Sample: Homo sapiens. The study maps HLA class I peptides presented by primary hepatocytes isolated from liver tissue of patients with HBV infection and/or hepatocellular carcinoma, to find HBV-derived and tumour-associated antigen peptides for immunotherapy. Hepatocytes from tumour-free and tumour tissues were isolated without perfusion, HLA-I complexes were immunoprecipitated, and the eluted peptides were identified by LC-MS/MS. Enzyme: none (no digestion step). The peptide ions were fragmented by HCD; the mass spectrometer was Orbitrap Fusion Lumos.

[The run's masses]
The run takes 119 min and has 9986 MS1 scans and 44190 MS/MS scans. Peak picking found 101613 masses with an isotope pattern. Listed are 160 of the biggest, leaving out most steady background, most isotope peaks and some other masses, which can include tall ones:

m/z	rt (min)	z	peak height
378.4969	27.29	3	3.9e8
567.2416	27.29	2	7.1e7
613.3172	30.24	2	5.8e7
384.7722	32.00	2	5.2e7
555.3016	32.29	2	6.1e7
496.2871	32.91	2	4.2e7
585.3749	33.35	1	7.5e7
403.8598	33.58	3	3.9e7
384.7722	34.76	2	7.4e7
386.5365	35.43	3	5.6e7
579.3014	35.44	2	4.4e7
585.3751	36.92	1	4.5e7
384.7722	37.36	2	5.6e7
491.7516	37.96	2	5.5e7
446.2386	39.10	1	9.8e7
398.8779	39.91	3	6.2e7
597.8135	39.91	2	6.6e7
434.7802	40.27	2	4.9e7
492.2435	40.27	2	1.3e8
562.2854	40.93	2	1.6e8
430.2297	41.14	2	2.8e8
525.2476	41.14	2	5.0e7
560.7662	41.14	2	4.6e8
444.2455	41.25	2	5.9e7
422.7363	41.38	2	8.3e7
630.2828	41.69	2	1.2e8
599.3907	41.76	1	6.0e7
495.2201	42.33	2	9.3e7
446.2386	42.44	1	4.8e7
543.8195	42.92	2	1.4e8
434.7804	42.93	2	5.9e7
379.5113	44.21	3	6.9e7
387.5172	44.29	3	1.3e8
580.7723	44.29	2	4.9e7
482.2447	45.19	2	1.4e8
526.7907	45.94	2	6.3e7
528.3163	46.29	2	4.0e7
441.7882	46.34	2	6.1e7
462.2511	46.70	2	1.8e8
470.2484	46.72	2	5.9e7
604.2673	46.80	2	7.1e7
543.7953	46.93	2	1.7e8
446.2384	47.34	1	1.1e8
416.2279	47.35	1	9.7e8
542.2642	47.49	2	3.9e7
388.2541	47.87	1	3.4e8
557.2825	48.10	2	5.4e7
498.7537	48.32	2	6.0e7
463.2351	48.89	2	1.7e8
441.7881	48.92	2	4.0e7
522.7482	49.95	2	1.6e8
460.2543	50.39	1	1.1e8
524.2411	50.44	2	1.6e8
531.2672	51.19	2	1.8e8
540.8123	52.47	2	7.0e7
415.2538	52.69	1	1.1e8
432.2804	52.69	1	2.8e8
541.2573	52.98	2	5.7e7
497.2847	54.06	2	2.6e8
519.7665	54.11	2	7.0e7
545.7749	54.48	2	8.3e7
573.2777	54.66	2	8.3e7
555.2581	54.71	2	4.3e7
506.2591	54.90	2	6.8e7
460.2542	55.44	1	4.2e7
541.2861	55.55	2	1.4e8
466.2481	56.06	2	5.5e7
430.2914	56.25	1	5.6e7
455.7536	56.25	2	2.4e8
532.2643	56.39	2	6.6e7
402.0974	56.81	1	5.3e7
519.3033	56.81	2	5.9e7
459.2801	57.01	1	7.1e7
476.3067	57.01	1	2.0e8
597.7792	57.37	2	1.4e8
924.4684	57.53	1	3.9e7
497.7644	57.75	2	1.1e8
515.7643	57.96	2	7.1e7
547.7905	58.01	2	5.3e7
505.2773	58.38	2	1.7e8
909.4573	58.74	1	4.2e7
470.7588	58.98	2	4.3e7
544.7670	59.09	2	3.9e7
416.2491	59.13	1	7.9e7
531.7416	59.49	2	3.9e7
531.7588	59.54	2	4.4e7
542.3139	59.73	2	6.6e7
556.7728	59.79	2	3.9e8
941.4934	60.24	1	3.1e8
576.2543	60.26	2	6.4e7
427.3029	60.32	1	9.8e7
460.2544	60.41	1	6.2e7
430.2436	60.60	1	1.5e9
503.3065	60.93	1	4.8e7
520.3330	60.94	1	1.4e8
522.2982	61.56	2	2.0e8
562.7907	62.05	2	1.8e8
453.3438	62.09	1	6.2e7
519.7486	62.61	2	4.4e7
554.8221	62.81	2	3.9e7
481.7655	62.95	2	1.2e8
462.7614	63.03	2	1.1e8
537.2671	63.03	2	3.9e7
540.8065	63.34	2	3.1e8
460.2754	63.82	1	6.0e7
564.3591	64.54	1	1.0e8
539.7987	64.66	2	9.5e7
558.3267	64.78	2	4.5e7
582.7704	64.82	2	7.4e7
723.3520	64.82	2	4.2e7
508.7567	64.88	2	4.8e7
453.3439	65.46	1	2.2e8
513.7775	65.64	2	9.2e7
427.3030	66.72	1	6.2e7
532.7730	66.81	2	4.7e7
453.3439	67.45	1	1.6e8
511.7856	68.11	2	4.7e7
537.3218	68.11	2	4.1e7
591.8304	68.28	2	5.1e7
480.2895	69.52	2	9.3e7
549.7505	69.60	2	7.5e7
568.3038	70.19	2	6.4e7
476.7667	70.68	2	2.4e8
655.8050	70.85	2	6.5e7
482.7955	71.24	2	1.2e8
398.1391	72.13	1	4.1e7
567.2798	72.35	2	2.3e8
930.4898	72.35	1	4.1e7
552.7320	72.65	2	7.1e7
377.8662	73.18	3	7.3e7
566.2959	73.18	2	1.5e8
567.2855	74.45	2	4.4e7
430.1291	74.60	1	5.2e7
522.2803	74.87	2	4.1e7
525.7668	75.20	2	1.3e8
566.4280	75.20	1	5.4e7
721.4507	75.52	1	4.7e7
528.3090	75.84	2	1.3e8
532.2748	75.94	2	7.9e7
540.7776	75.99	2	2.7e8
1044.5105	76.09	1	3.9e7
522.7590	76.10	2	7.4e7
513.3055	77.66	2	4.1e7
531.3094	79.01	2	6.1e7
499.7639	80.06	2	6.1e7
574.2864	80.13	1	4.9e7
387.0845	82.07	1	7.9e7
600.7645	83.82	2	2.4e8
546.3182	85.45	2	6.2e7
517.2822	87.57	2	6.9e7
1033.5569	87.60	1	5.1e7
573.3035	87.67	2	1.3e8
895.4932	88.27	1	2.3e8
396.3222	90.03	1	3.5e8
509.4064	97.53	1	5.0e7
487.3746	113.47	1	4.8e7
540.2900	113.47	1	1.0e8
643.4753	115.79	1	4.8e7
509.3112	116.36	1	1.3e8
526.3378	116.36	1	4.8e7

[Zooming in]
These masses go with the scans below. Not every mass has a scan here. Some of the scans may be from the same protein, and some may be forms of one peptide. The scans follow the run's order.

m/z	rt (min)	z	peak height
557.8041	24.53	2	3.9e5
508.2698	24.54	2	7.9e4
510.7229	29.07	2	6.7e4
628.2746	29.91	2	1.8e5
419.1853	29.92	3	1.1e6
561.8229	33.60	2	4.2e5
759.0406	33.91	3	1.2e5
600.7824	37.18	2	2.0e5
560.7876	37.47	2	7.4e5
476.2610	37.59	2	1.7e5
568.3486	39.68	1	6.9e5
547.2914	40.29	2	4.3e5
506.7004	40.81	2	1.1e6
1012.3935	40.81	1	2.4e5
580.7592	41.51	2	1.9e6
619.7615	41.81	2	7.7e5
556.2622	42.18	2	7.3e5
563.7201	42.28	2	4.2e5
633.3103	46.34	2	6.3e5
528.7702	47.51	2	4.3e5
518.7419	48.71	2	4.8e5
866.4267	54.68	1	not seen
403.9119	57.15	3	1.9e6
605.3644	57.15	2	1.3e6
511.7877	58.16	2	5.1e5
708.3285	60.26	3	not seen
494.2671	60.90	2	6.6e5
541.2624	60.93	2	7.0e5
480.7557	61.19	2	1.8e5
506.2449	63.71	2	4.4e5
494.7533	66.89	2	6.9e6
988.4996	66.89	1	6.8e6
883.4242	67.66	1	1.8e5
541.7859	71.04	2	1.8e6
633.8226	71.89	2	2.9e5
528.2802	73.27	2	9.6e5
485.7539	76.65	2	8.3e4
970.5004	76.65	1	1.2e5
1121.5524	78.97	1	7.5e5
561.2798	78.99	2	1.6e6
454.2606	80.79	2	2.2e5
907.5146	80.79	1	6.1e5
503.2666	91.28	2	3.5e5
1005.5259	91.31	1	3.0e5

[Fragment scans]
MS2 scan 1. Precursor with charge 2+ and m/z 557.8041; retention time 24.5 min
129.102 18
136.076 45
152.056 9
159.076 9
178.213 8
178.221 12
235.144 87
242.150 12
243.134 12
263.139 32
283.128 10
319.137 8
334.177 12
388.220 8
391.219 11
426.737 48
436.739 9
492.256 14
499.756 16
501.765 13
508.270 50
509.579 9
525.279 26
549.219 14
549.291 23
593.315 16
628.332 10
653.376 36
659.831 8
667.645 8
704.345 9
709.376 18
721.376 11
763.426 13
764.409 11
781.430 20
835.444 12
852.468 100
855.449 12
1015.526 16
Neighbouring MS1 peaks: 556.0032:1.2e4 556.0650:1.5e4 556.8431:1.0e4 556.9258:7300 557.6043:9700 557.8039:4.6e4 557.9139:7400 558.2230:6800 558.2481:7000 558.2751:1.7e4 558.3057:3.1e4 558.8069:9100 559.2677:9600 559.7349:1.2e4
Likeliest peptide: VYAQKHQQL 99%
Marked peaks:
- 136.076: imm(Y)
- 235.144: a2
- 242.150: y2-H2O
- 243.134: y2-NH3
- 263.139: b2
- 334.177: b3
- 388.220: y3
- 391.219: y6^2
- 426.737: y7^2
- 492.256: b8^2
- 499.756: y8-NH3^2
- 508.270: y8^2
- 525.279: y4
- 549.291: precursor-NH3^2
- 653.376: y5
- 709.376: b6-H2O
- 764.409: y6-NH3
- 781.430: y6
- 835.444: y7-NH3
- 852.468: y7
- 855.449: b7
- 1015.526: y8

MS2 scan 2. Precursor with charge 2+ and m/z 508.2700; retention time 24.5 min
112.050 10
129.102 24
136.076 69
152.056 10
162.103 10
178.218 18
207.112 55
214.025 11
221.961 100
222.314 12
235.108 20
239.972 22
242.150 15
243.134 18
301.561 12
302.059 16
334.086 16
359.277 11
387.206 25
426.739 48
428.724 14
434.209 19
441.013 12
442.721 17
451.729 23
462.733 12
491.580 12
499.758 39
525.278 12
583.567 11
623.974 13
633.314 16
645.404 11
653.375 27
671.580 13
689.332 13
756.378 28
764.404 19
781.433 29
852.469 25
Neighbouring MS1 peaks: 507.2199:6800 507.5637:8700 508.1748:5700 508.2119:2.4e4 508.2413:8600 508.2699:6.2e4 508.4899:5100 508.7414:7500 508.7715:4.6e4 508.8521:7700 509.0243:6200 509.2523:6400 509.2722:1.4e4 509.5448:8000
Against scan 1, the neutral mass is about 99.07 Da lighter. Recurring here: that scan's y4, y5, y6, y7 and y7^2. Shifted by that mass, divided by the ion's charge: that scan's b3 to 235.108 (b2 here), b7 to 756.378 (b6 here), b8^2 to 442.721 (b7^2 here).
Likeliest peptide: YAQKHQQL 99%
Marked peaks:
- 136.076: imm(Y)
- 207.112: a2
- 235.108: b2
- 242.150: y2-H2O
- 243.134: y2-NH3
- 426.739: y7^2
- 434.209: b7-NH3^2
- 442.721: b7^2
- 499.758: precursor-NH3^2
- 525.278: y4
- 653.375: y5
- 756.378: b6
- 764.404: y6-NH3
- 781.433: y6
- 852.469: y7

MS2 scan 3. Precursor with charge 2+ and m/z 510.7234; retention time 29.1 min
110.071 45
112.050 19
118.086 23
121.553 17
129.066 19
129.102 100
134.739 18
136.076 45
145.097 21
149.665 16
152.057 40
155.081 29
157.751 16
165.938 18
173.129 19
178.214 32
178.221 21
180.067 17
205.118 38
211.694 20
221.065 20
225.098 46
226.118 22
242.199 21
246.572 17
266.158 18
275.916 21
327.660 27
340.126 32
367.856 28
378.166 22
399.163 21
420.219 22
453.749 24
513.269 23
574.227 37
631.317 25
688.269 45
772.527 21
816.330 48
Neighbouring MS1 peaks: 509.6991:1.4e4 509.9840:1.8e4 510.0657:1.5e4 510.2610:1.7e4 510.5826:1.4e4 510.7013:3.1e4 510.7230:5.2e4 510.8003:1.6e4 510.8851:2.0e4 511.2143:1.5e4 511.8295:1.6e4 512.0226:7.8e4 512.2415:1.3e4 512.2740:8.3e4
Likeliest peptide: SHDYANQSV 99%
Marked peaks:
- 110.071: imm(H)
- 118.086: y1
- 136.076: imm(Y)
- 205.118: y2
- 225.098: b2
- 340.126: b3
- 574.227: b5
- 688.269: b6
- 816.330: b7

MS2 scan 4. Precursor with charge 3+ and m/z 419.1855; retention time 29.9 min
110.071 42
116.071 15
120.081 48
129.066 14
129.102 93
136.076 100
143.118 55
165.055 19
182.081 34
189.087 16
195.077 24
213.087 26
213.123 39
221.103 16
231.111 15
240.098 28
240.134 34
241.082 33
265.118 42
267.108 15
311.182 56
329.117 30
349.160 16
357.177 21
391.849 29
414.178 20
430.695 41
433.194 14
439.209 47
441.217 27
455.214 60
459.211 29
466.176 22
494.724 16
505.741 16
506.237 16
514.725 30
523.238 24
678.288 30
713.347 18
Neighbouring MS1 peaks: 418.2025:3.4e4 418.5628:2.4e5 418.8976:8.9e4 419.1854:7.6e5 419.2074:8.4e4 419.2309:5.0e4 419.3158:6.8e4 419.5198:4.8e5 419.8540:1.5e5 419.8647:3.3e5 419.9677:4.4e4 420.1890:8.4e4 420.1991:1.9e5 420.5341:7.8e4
Likeliest peptide: QEQKFEHM(+15.99)Y 90%
Marked peaks:
- 110.071: imm(H)
- 120.081: imm(F)
- 136.076: imm(Y)
- 182.081: y1
- 240.098: b2-H2O
- 241.082: b2-NH3
- 265.118: y2-CH4SO
- 329.117: y2
- 414.178: internal-FEH
- 455.214: b7-H2O^2
- 466.176: y3
- 678.288: y5-CH4SO

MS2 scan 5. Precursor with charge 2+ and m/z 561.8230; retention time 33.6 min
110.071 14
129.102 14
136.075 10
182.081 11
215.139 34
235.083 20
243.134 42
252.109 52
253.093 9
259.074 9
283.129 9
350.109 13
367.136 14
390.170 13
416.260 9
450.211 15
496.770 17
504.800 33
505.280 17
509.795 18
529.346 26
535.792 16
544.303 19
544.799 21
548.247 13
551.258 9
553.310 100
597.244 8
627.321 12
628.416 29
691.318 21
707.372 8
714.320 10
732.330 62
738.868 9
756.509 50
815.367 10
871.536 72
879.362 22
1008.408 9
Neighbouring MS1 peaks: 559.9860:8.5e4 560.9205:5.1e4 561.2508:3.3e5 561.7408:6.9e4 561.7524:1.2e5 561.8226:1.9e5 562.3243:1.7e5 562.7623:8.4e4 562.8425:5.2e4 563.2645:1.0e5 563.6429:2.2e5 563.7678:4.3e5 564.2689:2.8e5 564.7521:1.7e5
Likeliest peptide: NHDKVLQRL 99%
Marked peaks:
- 110.071: imm(H)
- 235.083: b2-NH3
- 252.109: b2
- 253.093: internal-HD
- 350.109: b3-NH3
- 367.136: b3
- 416.260: y3
- 504.800: y8^2
- 529.346: y4
- 553.310: precursor-NH3^2
- 628.416: y5
- 756.509: y6
- 871.536: y7

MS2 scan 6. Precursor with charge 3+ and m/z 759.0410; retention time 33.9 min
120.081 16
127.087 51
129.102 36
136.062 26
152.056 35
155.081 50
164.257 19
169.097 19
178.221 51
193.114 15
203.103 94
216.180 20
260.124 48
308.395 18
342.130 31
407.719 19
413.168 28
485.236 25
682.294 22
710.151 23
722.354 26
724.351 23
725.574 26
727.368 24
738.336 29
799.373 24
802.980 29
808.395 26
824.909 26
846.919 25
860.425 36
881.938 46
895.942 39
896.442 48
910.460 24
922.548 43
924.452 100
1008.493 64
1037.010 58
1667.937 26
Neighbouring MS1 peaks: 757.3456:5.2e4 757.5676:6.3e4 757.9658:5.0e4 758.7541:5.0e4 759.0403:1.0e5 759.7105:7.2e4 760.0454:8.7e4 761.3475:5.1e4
Likeliest peptide: unidentified

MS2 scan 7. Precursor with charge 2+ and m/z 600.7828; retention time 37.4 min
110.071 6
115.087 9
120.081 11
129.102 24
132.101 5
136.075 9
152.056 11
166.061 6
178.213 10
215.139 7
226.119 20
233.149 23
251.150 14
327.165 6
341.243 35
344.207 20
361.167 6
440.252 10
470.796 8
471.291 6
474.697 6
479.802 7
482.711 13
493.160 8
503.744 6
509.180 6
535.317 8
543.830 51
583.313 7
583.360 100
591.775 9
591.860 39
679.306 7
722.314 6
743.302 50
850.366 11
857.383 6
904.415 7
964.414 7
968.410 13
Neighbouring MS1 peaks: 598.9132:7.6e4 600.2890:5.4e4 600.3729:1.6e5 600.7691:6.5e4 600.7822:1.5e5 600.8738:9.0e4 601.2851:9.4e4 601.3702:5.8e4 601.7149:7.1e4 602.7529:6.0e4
Likeliest peptide: IHM(+15.99)ETDPQTI 90%
Marked peaks:
- 110.071: imm(H)
- 132.101: y1
- 215.139: y2-H2O
- 233.149: y2
- 251.150: b2
- 327.165: internal-PQT
- 440.252: y4-H2O
- 493.160: internal-M(+15.99)ETD
- 591.775: precursor-H2O^2
- 679.306: b6-CH4SO
- 743.302: b6
- 904.415: b8-CH4SO
- 968.410: b8

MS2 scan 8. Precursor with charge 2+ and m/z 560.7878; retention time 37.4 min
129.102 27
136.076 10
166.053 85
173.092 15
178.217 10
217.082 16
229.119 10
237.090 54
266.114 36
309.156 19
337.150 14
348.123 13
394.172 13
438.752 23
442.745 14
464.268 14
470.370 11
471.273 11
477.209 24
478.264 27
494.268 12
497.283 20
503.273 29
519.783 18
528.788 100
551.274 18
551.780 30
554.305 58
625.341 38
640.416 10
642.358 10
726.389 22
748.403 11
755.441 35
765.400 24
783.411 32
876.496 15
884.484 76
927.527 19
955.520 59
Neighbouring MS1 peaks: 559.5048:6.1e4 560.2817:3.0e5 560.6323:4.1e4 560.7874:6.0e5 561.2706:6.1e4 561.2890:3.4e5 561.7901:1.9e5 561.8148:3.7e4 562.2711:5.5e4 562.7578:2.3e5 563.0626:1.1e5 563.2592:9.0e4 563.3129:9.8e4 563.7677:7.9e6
Likeliest peptide: DEKRLLEAM(+15.99) 99%
Marked peaks:
- 166.053: y1
- 173.092: y2-CH4SO
- 217.082: a2
- 237.090: y2
- 348.123: y3-H2O
- 438.752: y7^2
- 442.745: b7^2
- 471.273: y8-CH4SO^2
- 478.264: b8^2
- 494.268: y8-H2O^2
- 503.273: y8^2
- 528.788: precursor-CH4SO^2
- 551.780: precursor-H2O^2
- 642.358: b5
- 748.403: y6
- 755.441: b6
- 876.496: y7
- 884.484: b7
- 927.527: a8
- 955.520: b8

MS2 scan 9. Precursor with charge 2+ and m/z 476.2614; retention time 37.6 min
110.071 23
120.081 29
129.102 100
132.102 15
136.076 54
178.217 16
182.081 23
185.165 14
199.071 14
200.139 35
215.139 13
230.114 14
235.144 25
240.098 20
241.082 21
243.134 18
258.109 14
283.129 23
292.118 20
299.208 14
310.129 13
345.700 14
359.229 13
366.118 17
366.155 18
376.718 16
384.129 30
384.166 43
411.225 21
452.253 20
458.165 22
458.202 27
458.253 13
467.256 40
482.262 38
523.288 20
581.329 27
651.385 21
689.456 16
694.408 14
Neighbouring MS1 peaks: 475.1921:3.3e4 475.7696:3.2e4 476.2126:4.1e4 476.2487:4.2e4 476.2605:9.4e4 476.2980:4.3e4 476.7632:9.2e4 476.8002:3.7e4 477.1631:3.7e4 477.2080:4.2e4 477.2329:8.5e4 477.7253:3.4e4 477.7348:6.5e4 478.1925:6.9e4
Likeliest peptide: QEIVAKTY 99%
Marked peaks:
- 136.076: imm(Y)
- 182.081: y1
- 200.139: internal-AK
- 215.139: internal-EI-CO
- 230.114: a2
- 240.098: b2-H2O
- 241.082: b2-NH3
- 243.134: internal-EI
- 258.109: b2
- 283.129: y2
- 299.208: internal-VAK
- 376.718: b7-H2O^2
- 411.225: y3
- 452.253: b4-H2O
- 467.256: precursor-H2O^2
- 482.262: y4
- 523.288: b5-H2O
- 581.329: y5
- 651.385: b6-H2O
- 694.408: y6

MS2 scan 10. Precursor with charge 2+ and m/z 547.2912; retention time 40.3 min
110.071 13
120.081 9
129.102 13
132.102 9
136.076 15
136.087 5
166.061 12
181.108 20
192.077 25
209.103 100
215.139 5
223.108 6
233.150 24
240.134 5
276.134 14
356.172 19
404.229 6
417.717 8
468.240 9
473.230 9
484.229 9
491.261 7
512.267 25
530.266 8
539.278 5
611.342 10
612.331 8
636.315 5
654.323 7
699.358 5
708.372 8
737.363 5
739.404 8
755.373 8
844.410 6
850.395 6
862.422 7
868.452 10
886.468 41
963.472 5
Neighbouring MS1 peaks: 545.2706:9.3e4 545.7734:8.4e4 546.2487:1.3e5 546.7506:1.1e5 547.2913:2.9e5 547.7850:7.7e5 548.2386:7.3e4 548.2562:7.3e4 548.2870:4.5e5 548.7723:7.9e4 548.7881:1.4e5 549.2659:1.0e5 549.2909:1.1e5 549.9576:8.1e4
Likeliest peptide: AHQQQQQLL 90%
Marked peaks:
- 110.071: imm(H)
- 132.102: y1
- 181.108: a2
- 209.103: b2
- 473.230: b8-NH3^2
- 612.331: y5-NH3
- 868.452: y7-NH3
Probable second peptide in the scan: AHFQKSYTL (2+), giving y2 233.150, b3 356.172, b4 484.229, y5 611.342, b6 699.358, y6 739.404, b7 862.422, y7 886.468, b8 963.472

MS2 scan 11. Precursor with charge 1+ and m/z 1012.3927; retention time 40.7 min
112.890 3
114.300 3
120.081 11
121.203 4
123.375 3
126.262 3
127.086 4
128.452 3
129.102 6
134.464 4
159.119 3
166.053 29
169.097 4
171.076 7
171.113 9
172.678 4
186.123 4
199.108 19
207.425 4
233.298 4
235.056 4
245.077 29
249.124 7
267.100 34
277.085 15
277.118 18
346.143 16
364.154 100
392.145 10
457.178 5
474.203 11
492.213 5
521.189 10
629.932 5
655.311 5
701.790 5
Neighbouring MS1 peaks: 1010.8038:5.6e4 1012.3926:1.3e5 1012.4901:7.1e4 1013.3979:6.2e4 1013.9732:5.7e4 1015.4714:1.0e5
Likeliest peptide: DEFEQPTM(+15.99) 99%
Marked peaks:
- 120.081: imm(F)
- 166.053: y1
- 171.113: internal-PT-CO
- 199.108: internal-PT
- 245.077: b2
- 249.124: internal-EF-CO
- 267.100: y2
- 277.118: internal-EF
- 346.143: y3-H2O
- 364.154: y3
- 392.145: b3
- 474.203: y4-H2O
- 492.213: y4
- 521.189: b4

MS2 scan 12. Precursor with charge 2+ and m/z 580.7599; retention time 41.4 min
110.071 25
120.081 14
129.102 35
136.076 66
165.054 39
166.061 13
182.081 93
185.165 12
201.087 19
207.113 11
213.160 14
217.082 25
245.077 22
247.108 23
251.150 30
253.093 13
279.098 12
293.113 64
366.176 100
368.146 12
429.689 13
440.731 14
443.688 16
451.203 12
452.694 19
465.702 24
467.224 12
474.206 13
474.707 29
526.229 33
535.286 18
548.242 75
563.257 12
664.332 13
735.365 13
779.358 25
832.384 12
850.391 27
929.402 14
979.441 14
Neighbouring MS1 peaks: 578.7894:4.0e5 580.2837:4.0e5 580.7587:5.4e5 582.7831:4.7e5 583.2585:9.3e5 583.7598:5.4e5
Likeliest peptide: DEAKTYAAEY 90%
Marked peaks:
- 136.076: imm(Y)
- 182.081: y1
- 217.082: a2
- 245.077: b2
- 293.113: y2-H2O
- 779.358: b7
- 832.384: b8-H2O
- 850.391: b8
- 979.441: b9

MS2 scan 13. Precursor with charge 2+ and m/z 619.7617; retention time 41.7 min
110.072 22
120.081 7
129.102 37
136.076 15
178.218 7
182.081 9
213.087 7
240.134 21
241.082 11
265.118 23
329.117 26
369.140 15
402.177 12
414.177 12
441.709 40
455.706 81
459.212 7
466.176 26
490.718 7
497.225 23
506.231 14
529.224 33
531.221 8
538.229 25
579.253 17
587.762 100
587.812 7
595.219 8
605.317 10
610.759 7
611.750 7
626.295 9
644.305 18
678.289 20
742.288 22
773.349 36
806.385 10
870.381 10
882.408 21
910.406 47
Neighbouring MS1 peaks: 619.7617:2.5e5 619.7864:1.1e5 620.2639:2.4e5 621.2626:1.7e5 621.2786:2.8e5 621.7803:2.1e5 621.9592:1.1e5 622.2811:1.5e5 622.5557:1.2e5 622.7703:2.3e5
Relative to scan 4, the neutral mass is about 17.03 Da lighter. The peaks in common include scan 4's y1, y2 and y3.
Likeliest peptide: (-17.03)-QEQKFEHM(+15.99)Y 99%
Marked peaks:
- 110.072: imm(H)
- 120.081: imm(F)
- 136.076: imm(Y)
- 182.081: y1
- 213.087: a2
- 241.082: b2
- 265.118: y2-CH4SO
- 329.117: y2
- 369.140: b3
- 402.177: y3-CH4SO
- 414.177: internal-FEH
- 455.706: b7^2
- 466.176: y3
- 490.718: y7-H2O^2
- 529.224: b8^2
- 531.221: y4-CH4SO
- 587.762: precursor-CH4SO^2
- 595.219: y4
- 610.759: precursor-H2O^2
- 626.295: b5-H2O
- 644.305: b5
- 678.289: y5-CH4SO
- 742.288: y5
- 773.349: b6
- 806.385: y6-CH4SO
- 870.381: y6
- 882.408: a7
- 910.406: b7

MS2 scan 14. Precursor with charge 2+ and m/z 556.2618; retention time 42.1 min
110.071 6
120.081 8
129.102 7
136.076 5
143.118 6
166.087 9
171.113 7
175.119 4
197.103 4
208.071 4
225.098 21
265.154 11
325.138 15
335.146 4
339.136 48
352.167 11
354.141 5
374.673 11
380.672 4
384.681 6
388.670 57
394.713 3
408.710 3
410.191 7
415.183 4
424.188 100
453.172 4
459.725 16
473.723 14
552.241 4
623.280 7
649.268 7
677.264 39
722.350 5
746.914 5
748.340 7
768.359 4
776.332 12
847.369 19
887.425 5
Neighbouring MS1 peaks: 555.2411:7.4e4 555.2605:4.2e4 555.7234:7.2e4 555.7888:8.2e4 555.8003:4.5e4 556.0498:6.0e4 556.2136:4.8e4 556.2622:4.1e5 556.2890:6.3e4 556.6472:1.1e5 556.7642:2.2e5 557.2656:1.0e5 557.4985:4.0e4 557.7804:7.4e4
Likeliest peptide: SHEEGHVAVF 99%
Marked peaks:
- 110.071: imm(H)
- 120.081: imm(F)
- 143.118: internal-VA-CO
- 166.087: y1
- 171.113: internal-VA
- 197.103: a2
- 225.098: b2
- 265.154: y2
- 339.136: b6^2
- 354.141: b3
- 388.670: b7^2
- 415.183: b8-H2O^2
- 424.188: b8^2
- 453.172: internal-HEEG
- 473.723: b9^2
- 649.268: a6
- 677.264: b6
- 748.340: a7
- 776.332: b7
- 847.369: b8
- 887.425: y8

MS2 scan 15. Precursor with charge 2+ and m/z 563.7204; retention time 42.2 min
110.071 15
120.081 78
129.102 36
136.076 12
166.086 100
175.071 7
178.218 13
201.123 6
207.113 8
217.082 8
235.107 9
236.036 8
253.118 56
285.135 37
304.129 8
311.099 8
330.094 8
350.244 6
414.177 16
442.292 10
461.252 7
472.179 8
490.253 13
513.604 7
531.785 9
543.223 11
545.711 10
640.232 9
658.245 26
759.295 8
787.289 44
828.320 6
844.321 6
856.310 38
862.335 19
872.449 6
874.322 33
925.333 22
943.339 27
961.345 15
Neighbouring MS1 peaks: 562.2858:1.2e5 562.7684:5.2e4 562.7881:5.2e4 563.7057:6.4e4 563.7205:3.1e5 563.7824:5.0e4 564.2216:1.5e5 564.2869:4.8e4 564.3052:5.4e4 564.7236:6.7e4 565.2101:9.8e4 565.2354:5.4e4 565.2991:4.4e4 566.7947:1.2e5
Likeliest peptide: FHEEDESSF 99%
Marked peaks:
- 110.071: imm(H)
- 120.081: imm(F)
- 166.086: y1
- 175.071: internal-SS
- 217.082: internal-ES
- 235.107: y2-H2O
- 253.118: y2
- 285.135: b2
- 414.177: b3
- 472.179: b8-H2O^2
- 543.223: b4
- 640.232: b5-H2O
- 658.245: b5
- 759.295: a6
- 787.289: b6
- 856.310: b7-H2O
- 874.322: b7
- 943.339: b8-H2O
- 961.345: b8

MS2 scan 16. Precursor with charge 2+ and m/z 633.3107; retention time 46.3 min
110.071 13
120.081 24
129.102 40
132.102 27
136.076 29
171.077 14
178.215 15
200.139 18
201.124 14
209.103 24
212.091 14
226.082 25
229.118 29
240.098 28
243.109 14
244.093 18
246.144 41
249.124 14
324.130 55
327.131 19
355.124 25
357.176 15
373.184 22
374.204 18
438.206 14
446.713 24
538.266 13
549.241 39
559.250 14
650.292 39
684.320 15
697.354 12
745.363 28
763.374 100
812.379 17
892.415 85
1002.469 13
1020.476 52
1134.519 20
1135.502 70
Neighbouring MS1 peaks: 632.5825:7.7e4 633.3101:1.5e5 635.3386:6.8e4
Likeliest peptide: AHDPQTLEQNI 99%
Marked peaks:
- 110.071: imm(H)
- 132.102: y1
- 209.103: b2
- 229.118: y2-NH3
- 243.109: internal-QN
- 246.144: y2
- 324.130: b3
- 357.176: y3-NH3
- 373.184: b7-H2O^2
- 374.204: y3
- 446.713: b8^2
- 549.241: b5
- 559.250: b10-NH3^2
- 650.292: b6
- 697.354: internal-PQTLEQ
- 745.363: b7-H2O
- 763.374: b7
- 892.415: b8
- 1002.469: b9-H2O
- 1020.476: b9
- 1134.519: b10

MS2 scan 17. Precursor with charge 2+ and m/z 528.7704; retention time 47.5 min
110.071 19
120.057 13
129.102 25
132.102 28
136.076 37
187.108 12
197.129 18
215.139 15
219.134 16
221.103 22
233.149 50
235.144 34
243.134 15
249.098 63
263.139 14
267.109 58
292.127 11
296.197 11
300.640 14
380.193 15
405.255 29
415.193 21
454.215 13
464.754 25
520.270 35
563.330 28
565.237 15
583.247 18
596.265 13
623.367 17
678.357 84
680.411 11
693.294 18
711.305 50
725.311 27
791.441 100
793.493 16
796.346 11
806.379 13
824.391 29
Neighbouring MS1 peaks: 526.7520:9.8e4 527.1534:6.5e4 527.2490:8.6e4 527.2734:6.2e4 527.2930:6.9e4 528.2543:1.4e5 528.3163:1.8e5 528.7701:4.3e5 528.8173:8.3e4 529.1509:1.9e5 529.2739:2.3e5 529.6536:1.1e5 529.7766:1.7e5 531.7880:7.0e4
Likeliest peptide: EHSTQQLTL 99%
Marked peaks:
- 110.071: imm(H)
- 132.102: y1
- 215.139: y2-H2O
- 233.149: y2
- 249.098: b2-H2O
- 267.109: b2
- 292.127: b5^2
- 454.215: b8-H2O^2
- 565.237: b5-H2O
- 583.247: b5
- 693.294: b6-H2O
- 711.305: b6
- 806.379: b7-H2O
- 824.391: b7

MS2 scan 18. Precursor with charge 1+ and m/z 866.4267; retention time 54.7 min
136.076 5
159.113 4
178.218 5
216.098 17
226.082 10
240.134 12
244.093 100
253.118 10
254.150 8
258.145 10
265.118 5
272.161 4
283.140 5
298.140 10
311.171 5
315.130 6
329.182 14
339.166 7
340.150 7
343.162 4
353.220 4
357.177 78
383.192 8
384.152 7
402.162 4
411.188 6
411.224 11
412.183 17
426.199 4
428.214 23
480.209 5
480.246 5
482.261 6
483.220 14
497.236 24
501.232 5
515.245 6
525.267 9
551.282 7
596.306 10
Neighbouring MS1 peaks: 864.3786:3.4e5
Likeliest peptide: NEIASVAY 99%
Marked peaks:
- 136.076: imm(Y)
- 216.098: a2
- 240.134: internal-ASV-H2O
- 244.093: b2
- 253.118: y2
- 254.150: internal-IAS-H2O
- 258.145: internal-ASV
- 272.161: internal-IAS
- 329.182: a3
- 357.177: b3
- 411.188: b4-NH3
- 428.214: b4
- 497.236: b5-H2O
- 515.245: b5
- 596.306: b6-H2O

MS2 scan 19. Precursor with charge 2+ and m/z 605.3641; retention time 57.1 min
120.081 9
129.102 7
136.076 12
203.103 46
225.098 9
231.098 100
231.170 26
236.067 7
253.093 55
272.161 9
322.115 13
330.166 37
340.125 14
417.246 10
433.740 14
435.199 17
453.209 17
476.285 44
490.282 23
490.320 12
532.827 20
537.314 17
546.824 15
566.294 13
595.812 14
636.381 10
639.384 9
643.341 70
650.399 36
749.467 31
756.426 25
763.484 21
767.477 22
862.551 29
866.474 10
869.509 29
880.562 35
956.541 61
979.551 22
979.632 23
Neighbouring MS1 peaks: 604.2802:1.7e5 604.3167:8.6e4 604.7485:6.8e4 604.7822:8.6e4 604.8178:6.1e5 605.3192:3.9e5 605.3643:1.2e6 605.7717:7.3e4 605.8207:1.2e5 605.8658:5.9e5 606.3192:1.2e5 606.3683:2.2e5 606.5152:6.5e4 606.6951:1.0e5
Likeliest peptide: TEVLKTHGLLV 99%
Marked peaks:
- 203.103: a2
- 231.098: b2
- 231.170: y2
- 330.166: b3
- 433.740: b8^2
- 490.282: b9^2
- 490.320: y9^2
- 546.824: b10^2
- 639.384: y6
- 749.467: y7-H2O
- 767.477: y7
- 862.551: y8-H2O
- 866.474: b8
- 880.562: y8
- 979.551: b9
- 979.632: y9
Probable second peptide in the scan: DHSLIPEERL (2+), giving b2 253.093, b3 340.125, y3 417.246, b4 453.209, b5 566.294, y5 643.341, y6 756.426, y7 869.509, y8 956.541

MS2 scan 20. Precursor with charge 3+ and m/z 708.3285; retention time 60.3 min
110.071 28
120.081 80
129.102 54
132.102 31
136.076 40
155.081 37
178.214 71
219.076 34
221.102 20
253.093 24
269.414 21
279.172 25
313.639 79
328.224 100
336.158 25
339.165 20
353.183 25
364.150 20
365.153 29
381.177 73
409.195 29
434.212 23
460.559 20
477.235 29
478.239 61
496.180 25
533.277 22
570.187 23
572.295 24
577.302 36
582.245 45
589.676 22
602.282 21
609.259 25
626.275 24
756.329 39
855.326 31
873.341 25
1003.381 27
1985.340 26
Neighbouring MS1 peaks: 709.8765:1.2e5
Likeliest peptide: unassigned

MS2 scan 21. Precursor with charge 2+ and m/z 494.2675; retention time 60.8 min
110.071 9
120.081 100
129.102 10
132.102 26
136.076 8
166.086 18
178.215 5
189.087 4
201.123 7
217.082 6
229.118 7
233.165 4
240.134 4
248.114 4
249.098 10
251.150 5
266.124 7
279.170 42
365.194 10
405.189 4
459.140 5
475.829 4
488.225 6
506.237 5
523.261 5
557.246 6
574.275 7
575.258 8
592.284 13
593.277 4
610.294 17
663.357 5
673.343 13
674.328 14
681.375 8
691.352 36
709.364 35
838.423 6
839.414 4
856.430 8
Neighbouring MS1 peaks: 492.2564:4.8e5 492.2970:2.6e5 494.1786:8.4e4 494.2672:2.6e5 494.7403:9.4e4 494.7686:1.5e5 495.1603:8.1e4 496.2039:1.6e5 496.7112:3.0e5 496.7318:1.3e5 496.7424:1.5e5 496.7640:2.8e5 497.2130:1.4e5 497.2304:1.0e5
Likeliest peptide: QHVGTSVFL 99%
Marked peaks:
- 110.071: imm(H)
- 120.081: imm(F)
- 132.102: y1
- 189.087: internal-TS
- 248.114: b2-H2O
- 249.098: b2-NH3
- 266.124: b2
- 279.170: y2
- 365.194: b3
- 405.189: b4-NH3
- 506.237: b5-NH3
- 523.261: b5
- 592.284: b6-H2O
- 610.294: b6
- 691.352: b7-H2O
- 709.364: b7
- 838.423: b8-H2O
- 856.430: b8

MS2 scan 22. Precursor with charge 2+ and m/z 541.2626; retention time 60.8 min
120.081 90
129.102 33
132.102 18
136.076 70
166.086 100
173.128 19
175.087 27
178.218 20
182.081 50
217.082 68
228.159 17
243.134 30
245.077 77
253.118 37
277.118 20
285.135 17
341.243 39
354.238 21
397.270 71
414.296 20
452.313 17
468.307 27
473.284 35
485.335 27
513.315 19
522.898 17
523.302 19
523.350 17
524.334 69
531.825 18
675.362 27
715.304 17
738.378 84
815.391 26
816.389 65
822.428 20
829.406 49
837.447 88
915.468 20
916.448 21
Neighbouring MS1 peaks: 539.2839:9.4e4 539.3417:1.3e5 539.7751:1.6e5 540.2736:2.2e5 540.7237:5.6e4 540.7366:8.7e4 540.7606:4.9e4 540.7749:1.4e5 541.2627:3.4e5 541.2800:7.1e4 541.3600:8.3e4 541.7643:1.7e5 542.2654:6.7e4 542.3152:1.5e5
Likeliest peptide: DEVSRLESF 99%
Marked peaks:
- 120.081: imm(F)
- 166.086: y1
- 217.082: a2
- 243.134: internal-LE
- 245.077: b2
- 253.118: y2
- 285.135: b5-H2O^2
- 738.378: y6
- 829.406: b7
- 837.447: y7

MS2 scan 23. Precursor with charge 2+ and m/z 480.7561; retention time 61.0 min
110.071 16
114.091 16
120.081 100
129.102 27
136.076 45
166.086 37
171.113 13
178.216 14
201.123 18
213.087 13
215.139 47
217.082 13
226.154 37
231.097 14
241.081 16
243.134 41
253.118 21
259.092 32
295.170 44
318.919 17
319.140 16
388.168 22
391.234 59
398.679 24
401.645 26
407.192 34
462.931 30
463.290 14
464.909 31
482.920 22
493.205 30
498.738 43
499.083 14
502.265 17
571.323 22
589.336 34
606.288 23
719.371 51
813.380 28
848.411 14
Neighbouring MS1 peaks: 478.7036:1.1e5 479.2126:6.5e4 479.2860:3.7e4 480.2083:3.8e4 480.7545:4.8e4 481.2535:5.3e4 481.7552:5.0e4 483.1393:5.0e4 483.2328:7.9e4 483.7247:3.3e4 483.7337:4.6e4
Likeliest peptide: EELPTPKF 98%
Marked peaks:
- 120.081: imm(F)
- 166.086: y1
- 231.097: a2
- 241.081: b2-H2O
- 259.092: b2
- 295.170: y5^2
- 391.234: y3
- 571.323: y5-H2O
- 589.336: y5

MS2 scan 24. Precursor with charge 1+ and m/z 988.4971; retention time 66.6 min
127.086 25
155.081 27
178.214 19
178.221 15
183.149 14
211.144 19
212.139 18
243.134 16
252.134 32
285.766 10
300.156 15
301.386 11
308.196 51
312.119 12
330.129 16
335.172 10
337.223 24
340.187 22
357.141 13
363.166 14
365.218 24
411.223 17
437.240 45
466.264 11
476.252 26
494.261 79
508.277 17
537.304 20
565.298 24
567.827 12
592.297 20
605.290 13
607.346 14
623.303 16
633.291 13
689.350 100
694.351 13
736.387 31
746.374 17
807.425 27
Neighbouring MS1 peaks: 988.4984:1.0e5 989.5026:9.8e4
Likeliest peptide: LEGPPLEAY 99%
Marked peaks:
- 243.134: b2
- 252.134: internal-GPP
- 300.156: b3
- 308.196: internal-PPL
- 340.187: internal-PLE
- 365.218: internal-GPPL
- 411.223: internal-PLEA
- 437.240: internal-PPLE
- 466.264: a5
- 476.252: b5-H2O
- 494.261: b5
- 508.277: internal-PPLEA
- 592.297: y5
- 607.346: b6
- 689.350: y6
- 736.387: b7
- 746.374: y7
- 807.425: b8

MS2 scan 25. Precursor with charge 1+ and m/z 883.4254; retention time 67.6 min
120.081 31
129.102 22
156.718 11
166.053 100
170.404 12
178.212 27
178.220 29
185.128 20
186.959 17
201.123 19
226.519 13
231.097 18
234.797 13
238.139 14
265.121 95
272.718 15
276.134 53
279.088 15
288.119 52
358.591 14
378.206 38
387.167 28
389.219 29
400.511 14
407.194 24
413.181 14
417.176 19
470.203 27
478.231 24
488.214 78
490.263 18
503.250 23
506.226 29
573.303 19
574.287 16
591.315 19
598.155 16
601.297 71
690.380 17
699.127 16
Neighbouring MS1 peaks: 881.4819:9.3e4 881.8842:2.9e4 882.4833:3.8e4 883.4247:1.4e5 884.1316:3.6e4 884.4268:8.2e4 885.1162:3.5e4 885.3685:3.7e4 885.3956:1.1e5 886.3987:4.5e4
Likeliest peptide: TEGFALVM(+15.99) 95%
Marked peaks:
- 120.081: imm(F)
- 166.053: y1
- 185.128: internal-AL
- 201.123: y2-CH4SO
- 231.097: b2
- 265.121: y2
- 276.134: internal-GFA
- 288.119: b3
- 378.206: y3
- 389.219: internal-GFAL
- 417.176: b4-H2O
- 478.231: a5
- 488.214: b5-H2O
- 506.226: b5
- 601.297: b6-H2O

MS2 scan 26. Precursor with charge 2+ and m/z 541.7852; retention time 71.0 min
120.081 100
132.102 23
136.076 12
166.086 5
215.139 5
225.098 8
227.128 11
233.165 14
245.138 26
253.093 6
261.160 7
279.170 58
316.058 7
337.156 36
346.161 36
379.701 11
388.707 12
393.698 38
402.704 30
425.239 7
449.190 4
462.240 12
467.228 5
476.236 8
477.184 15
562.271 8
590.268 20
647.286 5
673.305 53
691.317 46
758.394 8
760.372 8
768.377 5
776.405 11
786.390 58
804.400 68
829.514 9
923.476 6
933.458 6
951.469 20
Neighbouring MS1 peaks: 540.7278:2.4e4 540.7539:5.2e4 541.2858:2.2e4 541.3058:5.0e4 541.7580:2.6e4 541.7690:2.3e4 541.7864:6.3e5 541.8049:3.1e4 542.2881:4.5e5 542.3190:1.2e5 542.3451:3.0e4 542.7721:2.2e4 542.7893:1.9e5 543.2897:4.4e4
Likeliest peptide: SHDHLTLFL 99%
Marked peaks:
- 120.081: imm(F)
- 132.102: y1
- 215.139: internal-LT
- 225.098: b2
- 253.093: internal-HD
- 261.160: y2-H2O
- 279.170: y2
- 337.156: b6-H2O^2
- 346.161: b6^2
- 393.698: b7-H2O^2
- 402.704: b7^2
- 449.190: a4
- 467.228: b8-H2O^2
- 476.236: b8^2
- 477.184: b4
- 562.271: a5
- 590.268: b5
- 673.305: b6-H2O
- 691.317: b6
- 776.405: a7
- 786.390: b7-H2O
- 804.400: b7
- 923.476: a8
- 933.458: b8-H2O
- 951.469: b8

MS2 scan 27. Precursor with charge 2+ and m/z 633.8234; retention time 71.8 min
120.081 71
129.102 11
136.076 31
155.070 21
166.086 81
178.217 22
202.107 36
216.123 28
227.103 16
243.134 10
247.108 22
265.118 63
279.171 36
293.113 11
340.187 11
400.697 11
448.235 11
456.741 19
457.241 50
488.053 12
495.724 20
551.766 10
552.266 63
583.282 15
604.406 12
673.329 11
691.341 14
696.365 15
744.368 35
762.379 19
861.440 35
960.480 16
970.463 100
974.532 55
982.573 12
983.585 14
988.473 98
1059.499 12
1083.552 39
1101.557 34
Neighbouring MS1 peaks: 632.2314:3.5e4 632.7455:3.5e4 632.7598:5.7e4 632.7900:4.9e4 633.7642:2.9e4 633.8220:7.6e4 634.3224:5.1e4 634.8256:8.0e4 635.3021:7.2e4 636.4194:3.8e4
Likeliest peptide: EYLERAPELF 99%
Marked peaks:
- 120.081: imm(F)
- 136.076: imm(Y)
- 166.086: y1
- 227.103: internal-PE
- 243.134: internal-LE
- 265.118: a2
- 279.171: y2
- 293.113: b2
- 340.187: internal-PEL
- 673.329: b5-H2O
- 691.341: b5
- 744.368: b6-H2O
- 762.379: b6
- 861.440: y7
- 960.480: a8
- 970.463: b8-H2O
- 974.532: y8
- 988.473: b8
- 1083.552: b9-H2O
- 1101.557: b9

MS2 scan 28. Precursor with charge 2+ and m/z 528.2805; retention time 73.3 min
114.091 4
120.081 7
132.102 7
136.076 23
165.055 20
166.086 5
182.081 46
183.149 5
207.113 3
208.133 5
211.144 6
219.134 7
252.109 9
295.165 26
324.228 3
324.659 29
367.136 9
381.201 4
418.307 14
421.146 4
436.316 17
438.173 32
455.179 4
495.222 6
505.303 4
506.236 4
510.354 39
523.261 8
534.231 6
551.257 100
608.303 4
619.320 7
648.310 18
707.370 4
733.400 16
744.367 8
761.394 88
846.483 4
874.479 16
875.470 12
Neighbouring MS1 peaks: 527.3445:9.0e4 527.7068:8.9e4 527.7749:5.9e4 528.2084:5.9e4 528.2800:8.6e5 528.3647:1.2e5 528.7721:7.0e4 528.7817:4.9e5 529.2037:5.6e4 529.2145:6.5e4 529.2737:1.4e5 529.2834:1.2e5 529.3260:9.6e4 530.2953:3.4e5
Likeliest peptide: NHDALPLLY 99%
Marked peaks:
- 136.076: imm(Y)
- 182.081: y1
- 183.149: internal-LP-CO
- 211.144: internal-LP
- 252.109: b2
- 295.165: y2
- 324.228: internal-LPL
- 324.659: b6^2
- 367.136: b3
- 381.201: b7^2
- 421.146: b4-NH3
- 438.173: b4
- 505.303: y4
- 523.261: a5
- 534.231: b5-NH3
- 551.257: b5
- 648.310: b6
- 733.400: a7
- 744.367: b7-NH3
- 761.394: b7
- 846.483: a8
- 874.479: b8

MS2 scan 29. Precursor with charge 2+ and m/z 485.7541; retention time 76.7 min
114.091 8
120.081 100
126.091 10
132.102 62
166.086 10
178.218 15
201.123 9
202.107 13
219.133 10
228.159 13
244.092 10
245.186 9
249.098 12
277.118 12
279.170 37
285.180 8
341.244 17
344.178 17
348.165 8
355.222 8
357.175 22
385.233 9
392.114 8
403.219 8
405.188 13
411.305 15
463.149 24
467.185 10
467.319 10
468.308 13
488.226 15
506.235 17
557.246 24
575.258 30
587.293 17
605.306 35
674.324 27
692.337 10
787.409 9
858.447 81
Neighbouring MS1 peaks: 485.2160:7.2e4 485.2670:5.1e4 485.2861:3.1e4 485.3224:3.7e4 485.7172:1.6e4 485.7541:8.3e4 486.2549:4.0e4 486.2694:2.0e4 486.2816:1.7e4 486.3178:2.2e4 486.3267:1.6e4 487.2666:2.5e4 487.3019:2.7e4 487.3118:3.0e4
Against scan 21, the neutral mass is about 17.03 Da lighter. Shared peaks include scan 21's y1 and y2. Shifted by that mass: that scan's b2 to 249.098, b3 to 348.165, b5 to 506.235, b7 to 692.337.
Likeliest peptide: (-17.03)-QHVGTSVFL 99%
Marked peaks:
- 114.091: y1-H2O
- 120.081: imm(F)
- 132.102: y1
- 249.098: b2
- 279.170: y2
- 348.165: b3
- 405.188: b4
- 488.226: b5-H2O
- 506.235: b5
- 575.258: b6-H2O
- 674.324: b7-H2O
- 692.337: b7

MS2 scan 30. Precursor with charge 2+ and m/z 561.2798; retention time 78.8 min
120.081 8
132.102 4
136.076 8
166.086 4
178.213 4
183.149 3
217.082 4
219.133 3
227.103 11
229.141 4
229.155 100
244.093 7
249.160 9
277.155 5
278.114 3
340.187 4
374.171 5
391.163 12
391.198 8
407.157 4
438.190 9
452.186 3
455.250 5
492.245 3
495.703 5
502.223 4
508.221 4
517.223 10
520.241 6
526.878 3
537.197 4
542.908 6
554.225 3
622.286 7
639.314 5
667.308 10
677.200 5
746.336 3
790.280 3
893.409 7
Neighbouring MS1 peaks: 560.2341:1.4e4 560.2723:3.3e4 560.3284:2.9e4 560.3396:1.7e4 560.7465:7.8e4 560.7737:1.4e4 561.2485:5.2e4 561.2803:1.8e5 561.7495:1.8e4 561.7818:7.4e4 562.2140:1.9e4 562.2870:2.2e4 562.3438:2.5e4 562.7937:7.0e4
Likeliest peptide: LYNEFPEPI 99%
Marked peaks:
- 120.081: imm(F)
- 132.102: y1
- 136.076: imm(Y)
- 227.103: internal-PE
- 229.155: y2
- 244.093: internal-NE
- 249.160: a2
- 277.155: b2
- 278.114: internal-YN
- 340.187: y3-H2O
- 374.171: b3-NH3
- 391.163: internal-NEF
- 391.198: b3
- 407.157: internal-YNE
- 455.250: y4
- 492.245: a4
- 520.241: b4
- 554.225: internal-YNEF
- 639.314: a5
- 667.308: b5
- 893.409: b7

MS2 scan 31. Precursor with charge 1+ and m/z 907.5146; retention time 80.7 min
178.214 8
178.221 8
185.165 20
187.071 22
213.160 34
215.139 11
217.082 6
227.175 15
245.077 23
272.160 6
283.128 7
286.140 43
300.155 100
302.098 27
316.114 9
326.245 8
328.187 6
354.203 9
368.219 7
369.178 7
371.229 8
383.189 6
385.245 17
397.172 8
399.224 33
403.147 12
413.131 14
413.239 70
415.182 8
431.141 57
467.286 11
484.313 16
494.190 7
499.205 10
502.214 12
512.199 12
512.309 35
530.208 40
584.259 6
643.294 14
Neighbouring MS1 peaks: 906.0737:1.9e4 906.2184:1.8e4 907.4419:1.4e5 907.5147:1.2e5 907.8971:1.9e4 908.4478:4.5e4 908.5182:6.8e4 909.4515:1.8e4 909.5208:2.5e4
Likeliest peptide: GEILVITY 99%
Marked peaks:
- 187.071: b2
- 272.160: a3
- 283.128: y2
- 300.155: b3
- 326.245: internal-ILV
- 385.245: a4
- 413.239: b4
- 484.313: a5
- 512.309: b5

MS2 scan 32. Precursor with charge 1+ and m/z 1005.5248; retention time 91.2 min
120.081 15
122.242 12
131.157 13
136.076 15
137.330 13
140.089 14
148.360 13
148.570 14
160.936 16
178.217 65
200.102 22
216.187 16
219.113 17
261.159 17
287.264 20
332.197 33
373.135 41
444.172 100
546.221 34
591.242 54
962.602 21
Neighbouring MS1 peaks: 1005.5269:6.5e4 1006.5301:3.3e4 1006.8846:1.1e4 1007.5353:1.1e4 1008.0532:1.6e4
Likeliest peptide: DEQAFLVAL 90%
Marked peaks:
- 120.081: imm(F)
- 332.197: internal-AFL
- 373.135: b3
- 444.172: b4
- 591.242: b5

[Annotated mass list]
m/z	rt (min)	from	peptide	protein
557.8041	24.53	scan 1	VYAQKHQQL	TRIM33
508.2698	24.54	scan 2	YAQKHQQL	TRIM33
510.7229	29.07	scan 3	SHDYANQSV	DCAF5
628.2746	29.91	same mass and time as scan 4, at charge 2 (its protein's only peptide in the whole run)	QEQKFEHM(+15.99)Y	ABCB1 (rests on one peptide)
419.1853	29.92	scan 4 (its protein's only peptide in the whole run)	QEQKFEHM(+15.99)Y	ABCB1 (rests on one peptide)
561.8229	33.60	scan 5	NHDKVLQRL	PLEKHM2
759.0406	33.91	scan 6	unlabelled	-
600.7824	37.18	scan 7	IHM(+15.99)ETDPQTI	INTS1
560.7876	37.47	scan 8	DEKRLLEAM(+15.99)	XRN1
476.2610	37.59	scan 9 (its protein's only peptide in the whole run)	QEIVAKTY	PIK3CG (rests on one peptide)
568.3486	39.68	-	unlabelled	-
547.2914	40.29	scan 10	AHQQQQQLL	JMJD1C
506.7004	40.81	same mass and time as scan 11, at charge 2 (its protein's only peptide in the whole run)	DEFEQPTM(+15.99)	ELOA (rests on one peptide)
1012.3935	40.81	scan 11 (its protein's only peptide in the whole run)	DEFEQPTM(+15.99)	ELOA (rests on one peptide)
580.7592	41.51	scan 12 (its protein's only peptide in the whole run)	DEAKTYAAEY	A1CF (rests on one peptide)
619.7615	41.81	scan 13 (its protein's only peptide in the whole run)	(-17.03)-QEQKFEHM(+15.99)Y	ABCB1 (rests on one peptide)
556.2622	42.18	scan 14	SHEEGHVAVF	PFKFB1
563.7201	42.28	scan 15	FHEEDESSF	EIF3D
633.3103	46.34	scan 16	AHDPQTLEQNI	INTS1
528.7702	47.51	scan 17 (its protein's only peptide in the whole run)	EHSTQQLTL	CNNM1 (rests on one peptide)
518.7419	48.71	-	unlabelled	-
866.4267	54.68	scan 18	NEIASVAY	EIF3D
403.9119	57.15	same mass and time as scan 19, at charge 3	TEVLKTHGLLV	RPL13A
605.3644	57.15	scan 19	TEVLKTHGLLV	RPL13A
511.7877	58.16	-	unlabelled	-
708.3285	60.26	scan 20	unlabelled	-
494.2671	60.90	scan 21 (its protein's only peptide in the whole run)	QHVGTSVFL	SDF2L1 (rests on one peptide)
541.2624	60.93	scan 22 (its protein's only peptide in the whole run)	DEVSRLESF	STK11IP (rests on one peptide)
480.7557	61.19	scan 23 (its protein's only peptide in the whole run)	EELPTPKF	EEF1AKMT2 (rests on one peptide)
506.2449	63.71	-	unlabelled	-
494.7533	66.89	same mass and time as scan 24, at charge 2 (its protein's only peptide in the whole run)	LEGPPLEAY	PCBP2 (rests on one peptide)
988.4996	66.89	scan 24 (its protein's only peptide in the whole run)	LEGPPLEAY	PCBP2 (rests on one peptide)
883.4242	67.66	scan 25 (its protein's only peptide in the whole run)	TEGFALVM(+15.99)	DYNC2I2 (rests on one peptide)
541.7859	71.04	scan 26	SHDHLTLFL	PLEKHM2
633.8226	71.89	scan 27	EYLERAPELF	XRN1
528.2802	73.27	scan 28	NHDALPLLY	XRN1
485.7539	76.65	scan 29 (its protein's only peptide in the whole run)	(-17.03)-QHVGTSVFL	SDF2L1 (rests on one peptide)
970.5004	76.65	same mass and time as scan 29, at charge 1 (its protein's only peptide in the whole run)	(-17.03)-QHVGTSVFL	SDF2L1 (rests on one peptide)
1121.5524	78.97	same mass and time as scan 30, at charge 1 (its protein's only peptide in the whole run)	LYNEFPEPI	RAB7A (rests on one peptide)
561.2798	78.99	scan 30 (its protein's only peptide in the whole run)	LYNEFPEPI	RAB7A (rests on one peptide)
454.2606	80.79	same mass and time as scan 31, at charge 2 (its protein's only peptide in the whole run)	GEILVITY	STRAP (rests on one peptide)
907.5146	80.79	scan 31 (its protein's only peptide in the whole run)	GEILVITY	STRAP (rests on one peptide)
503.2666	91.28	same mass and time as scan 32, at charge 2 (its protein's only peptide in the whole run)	DEQAFLVAL	ARID5B (rests on one peptide)
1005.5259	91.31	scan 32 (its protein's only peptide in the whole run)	DEQAFLVAL	ARID5B (rests on one peptide)

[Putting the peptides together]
- Scans 1 and 2: 2 peptides of E3 ubiquitin-protein ligase TRIM33 (TRIM33, Q9UPN9). These scans cover residues 523-531 of its 1127 residues.
- Scans 5 and 26: 2 peptides of Pleckstrin homology domain-containing family M member 2 (PLEKHM2, Q8IWE5). These scans cover residues 37-45 and 132-140 of its 1019 residues.
- Scans 7 and 16: 2 peptides of Integrator complex subunit 1 (INTS1, Q8N201). These scans cover residues 1054-1063 and 1270-1280 of its 2190 residues.
- Scans 8, 27 and 28: 3 peptides of 5'-3' exoribonuclease 1 (XRN1, Q8IZH2). These scans cover residues 303-311, 570-578 and 989-998 of its 1706 residues.
- Scans 15 and 18: 2 peptides of Eukaryotic translation initiation factor 3 subunit D (EIF3D, O15371). These scans cover residues 72-80 and 351-358 of its 548 residues.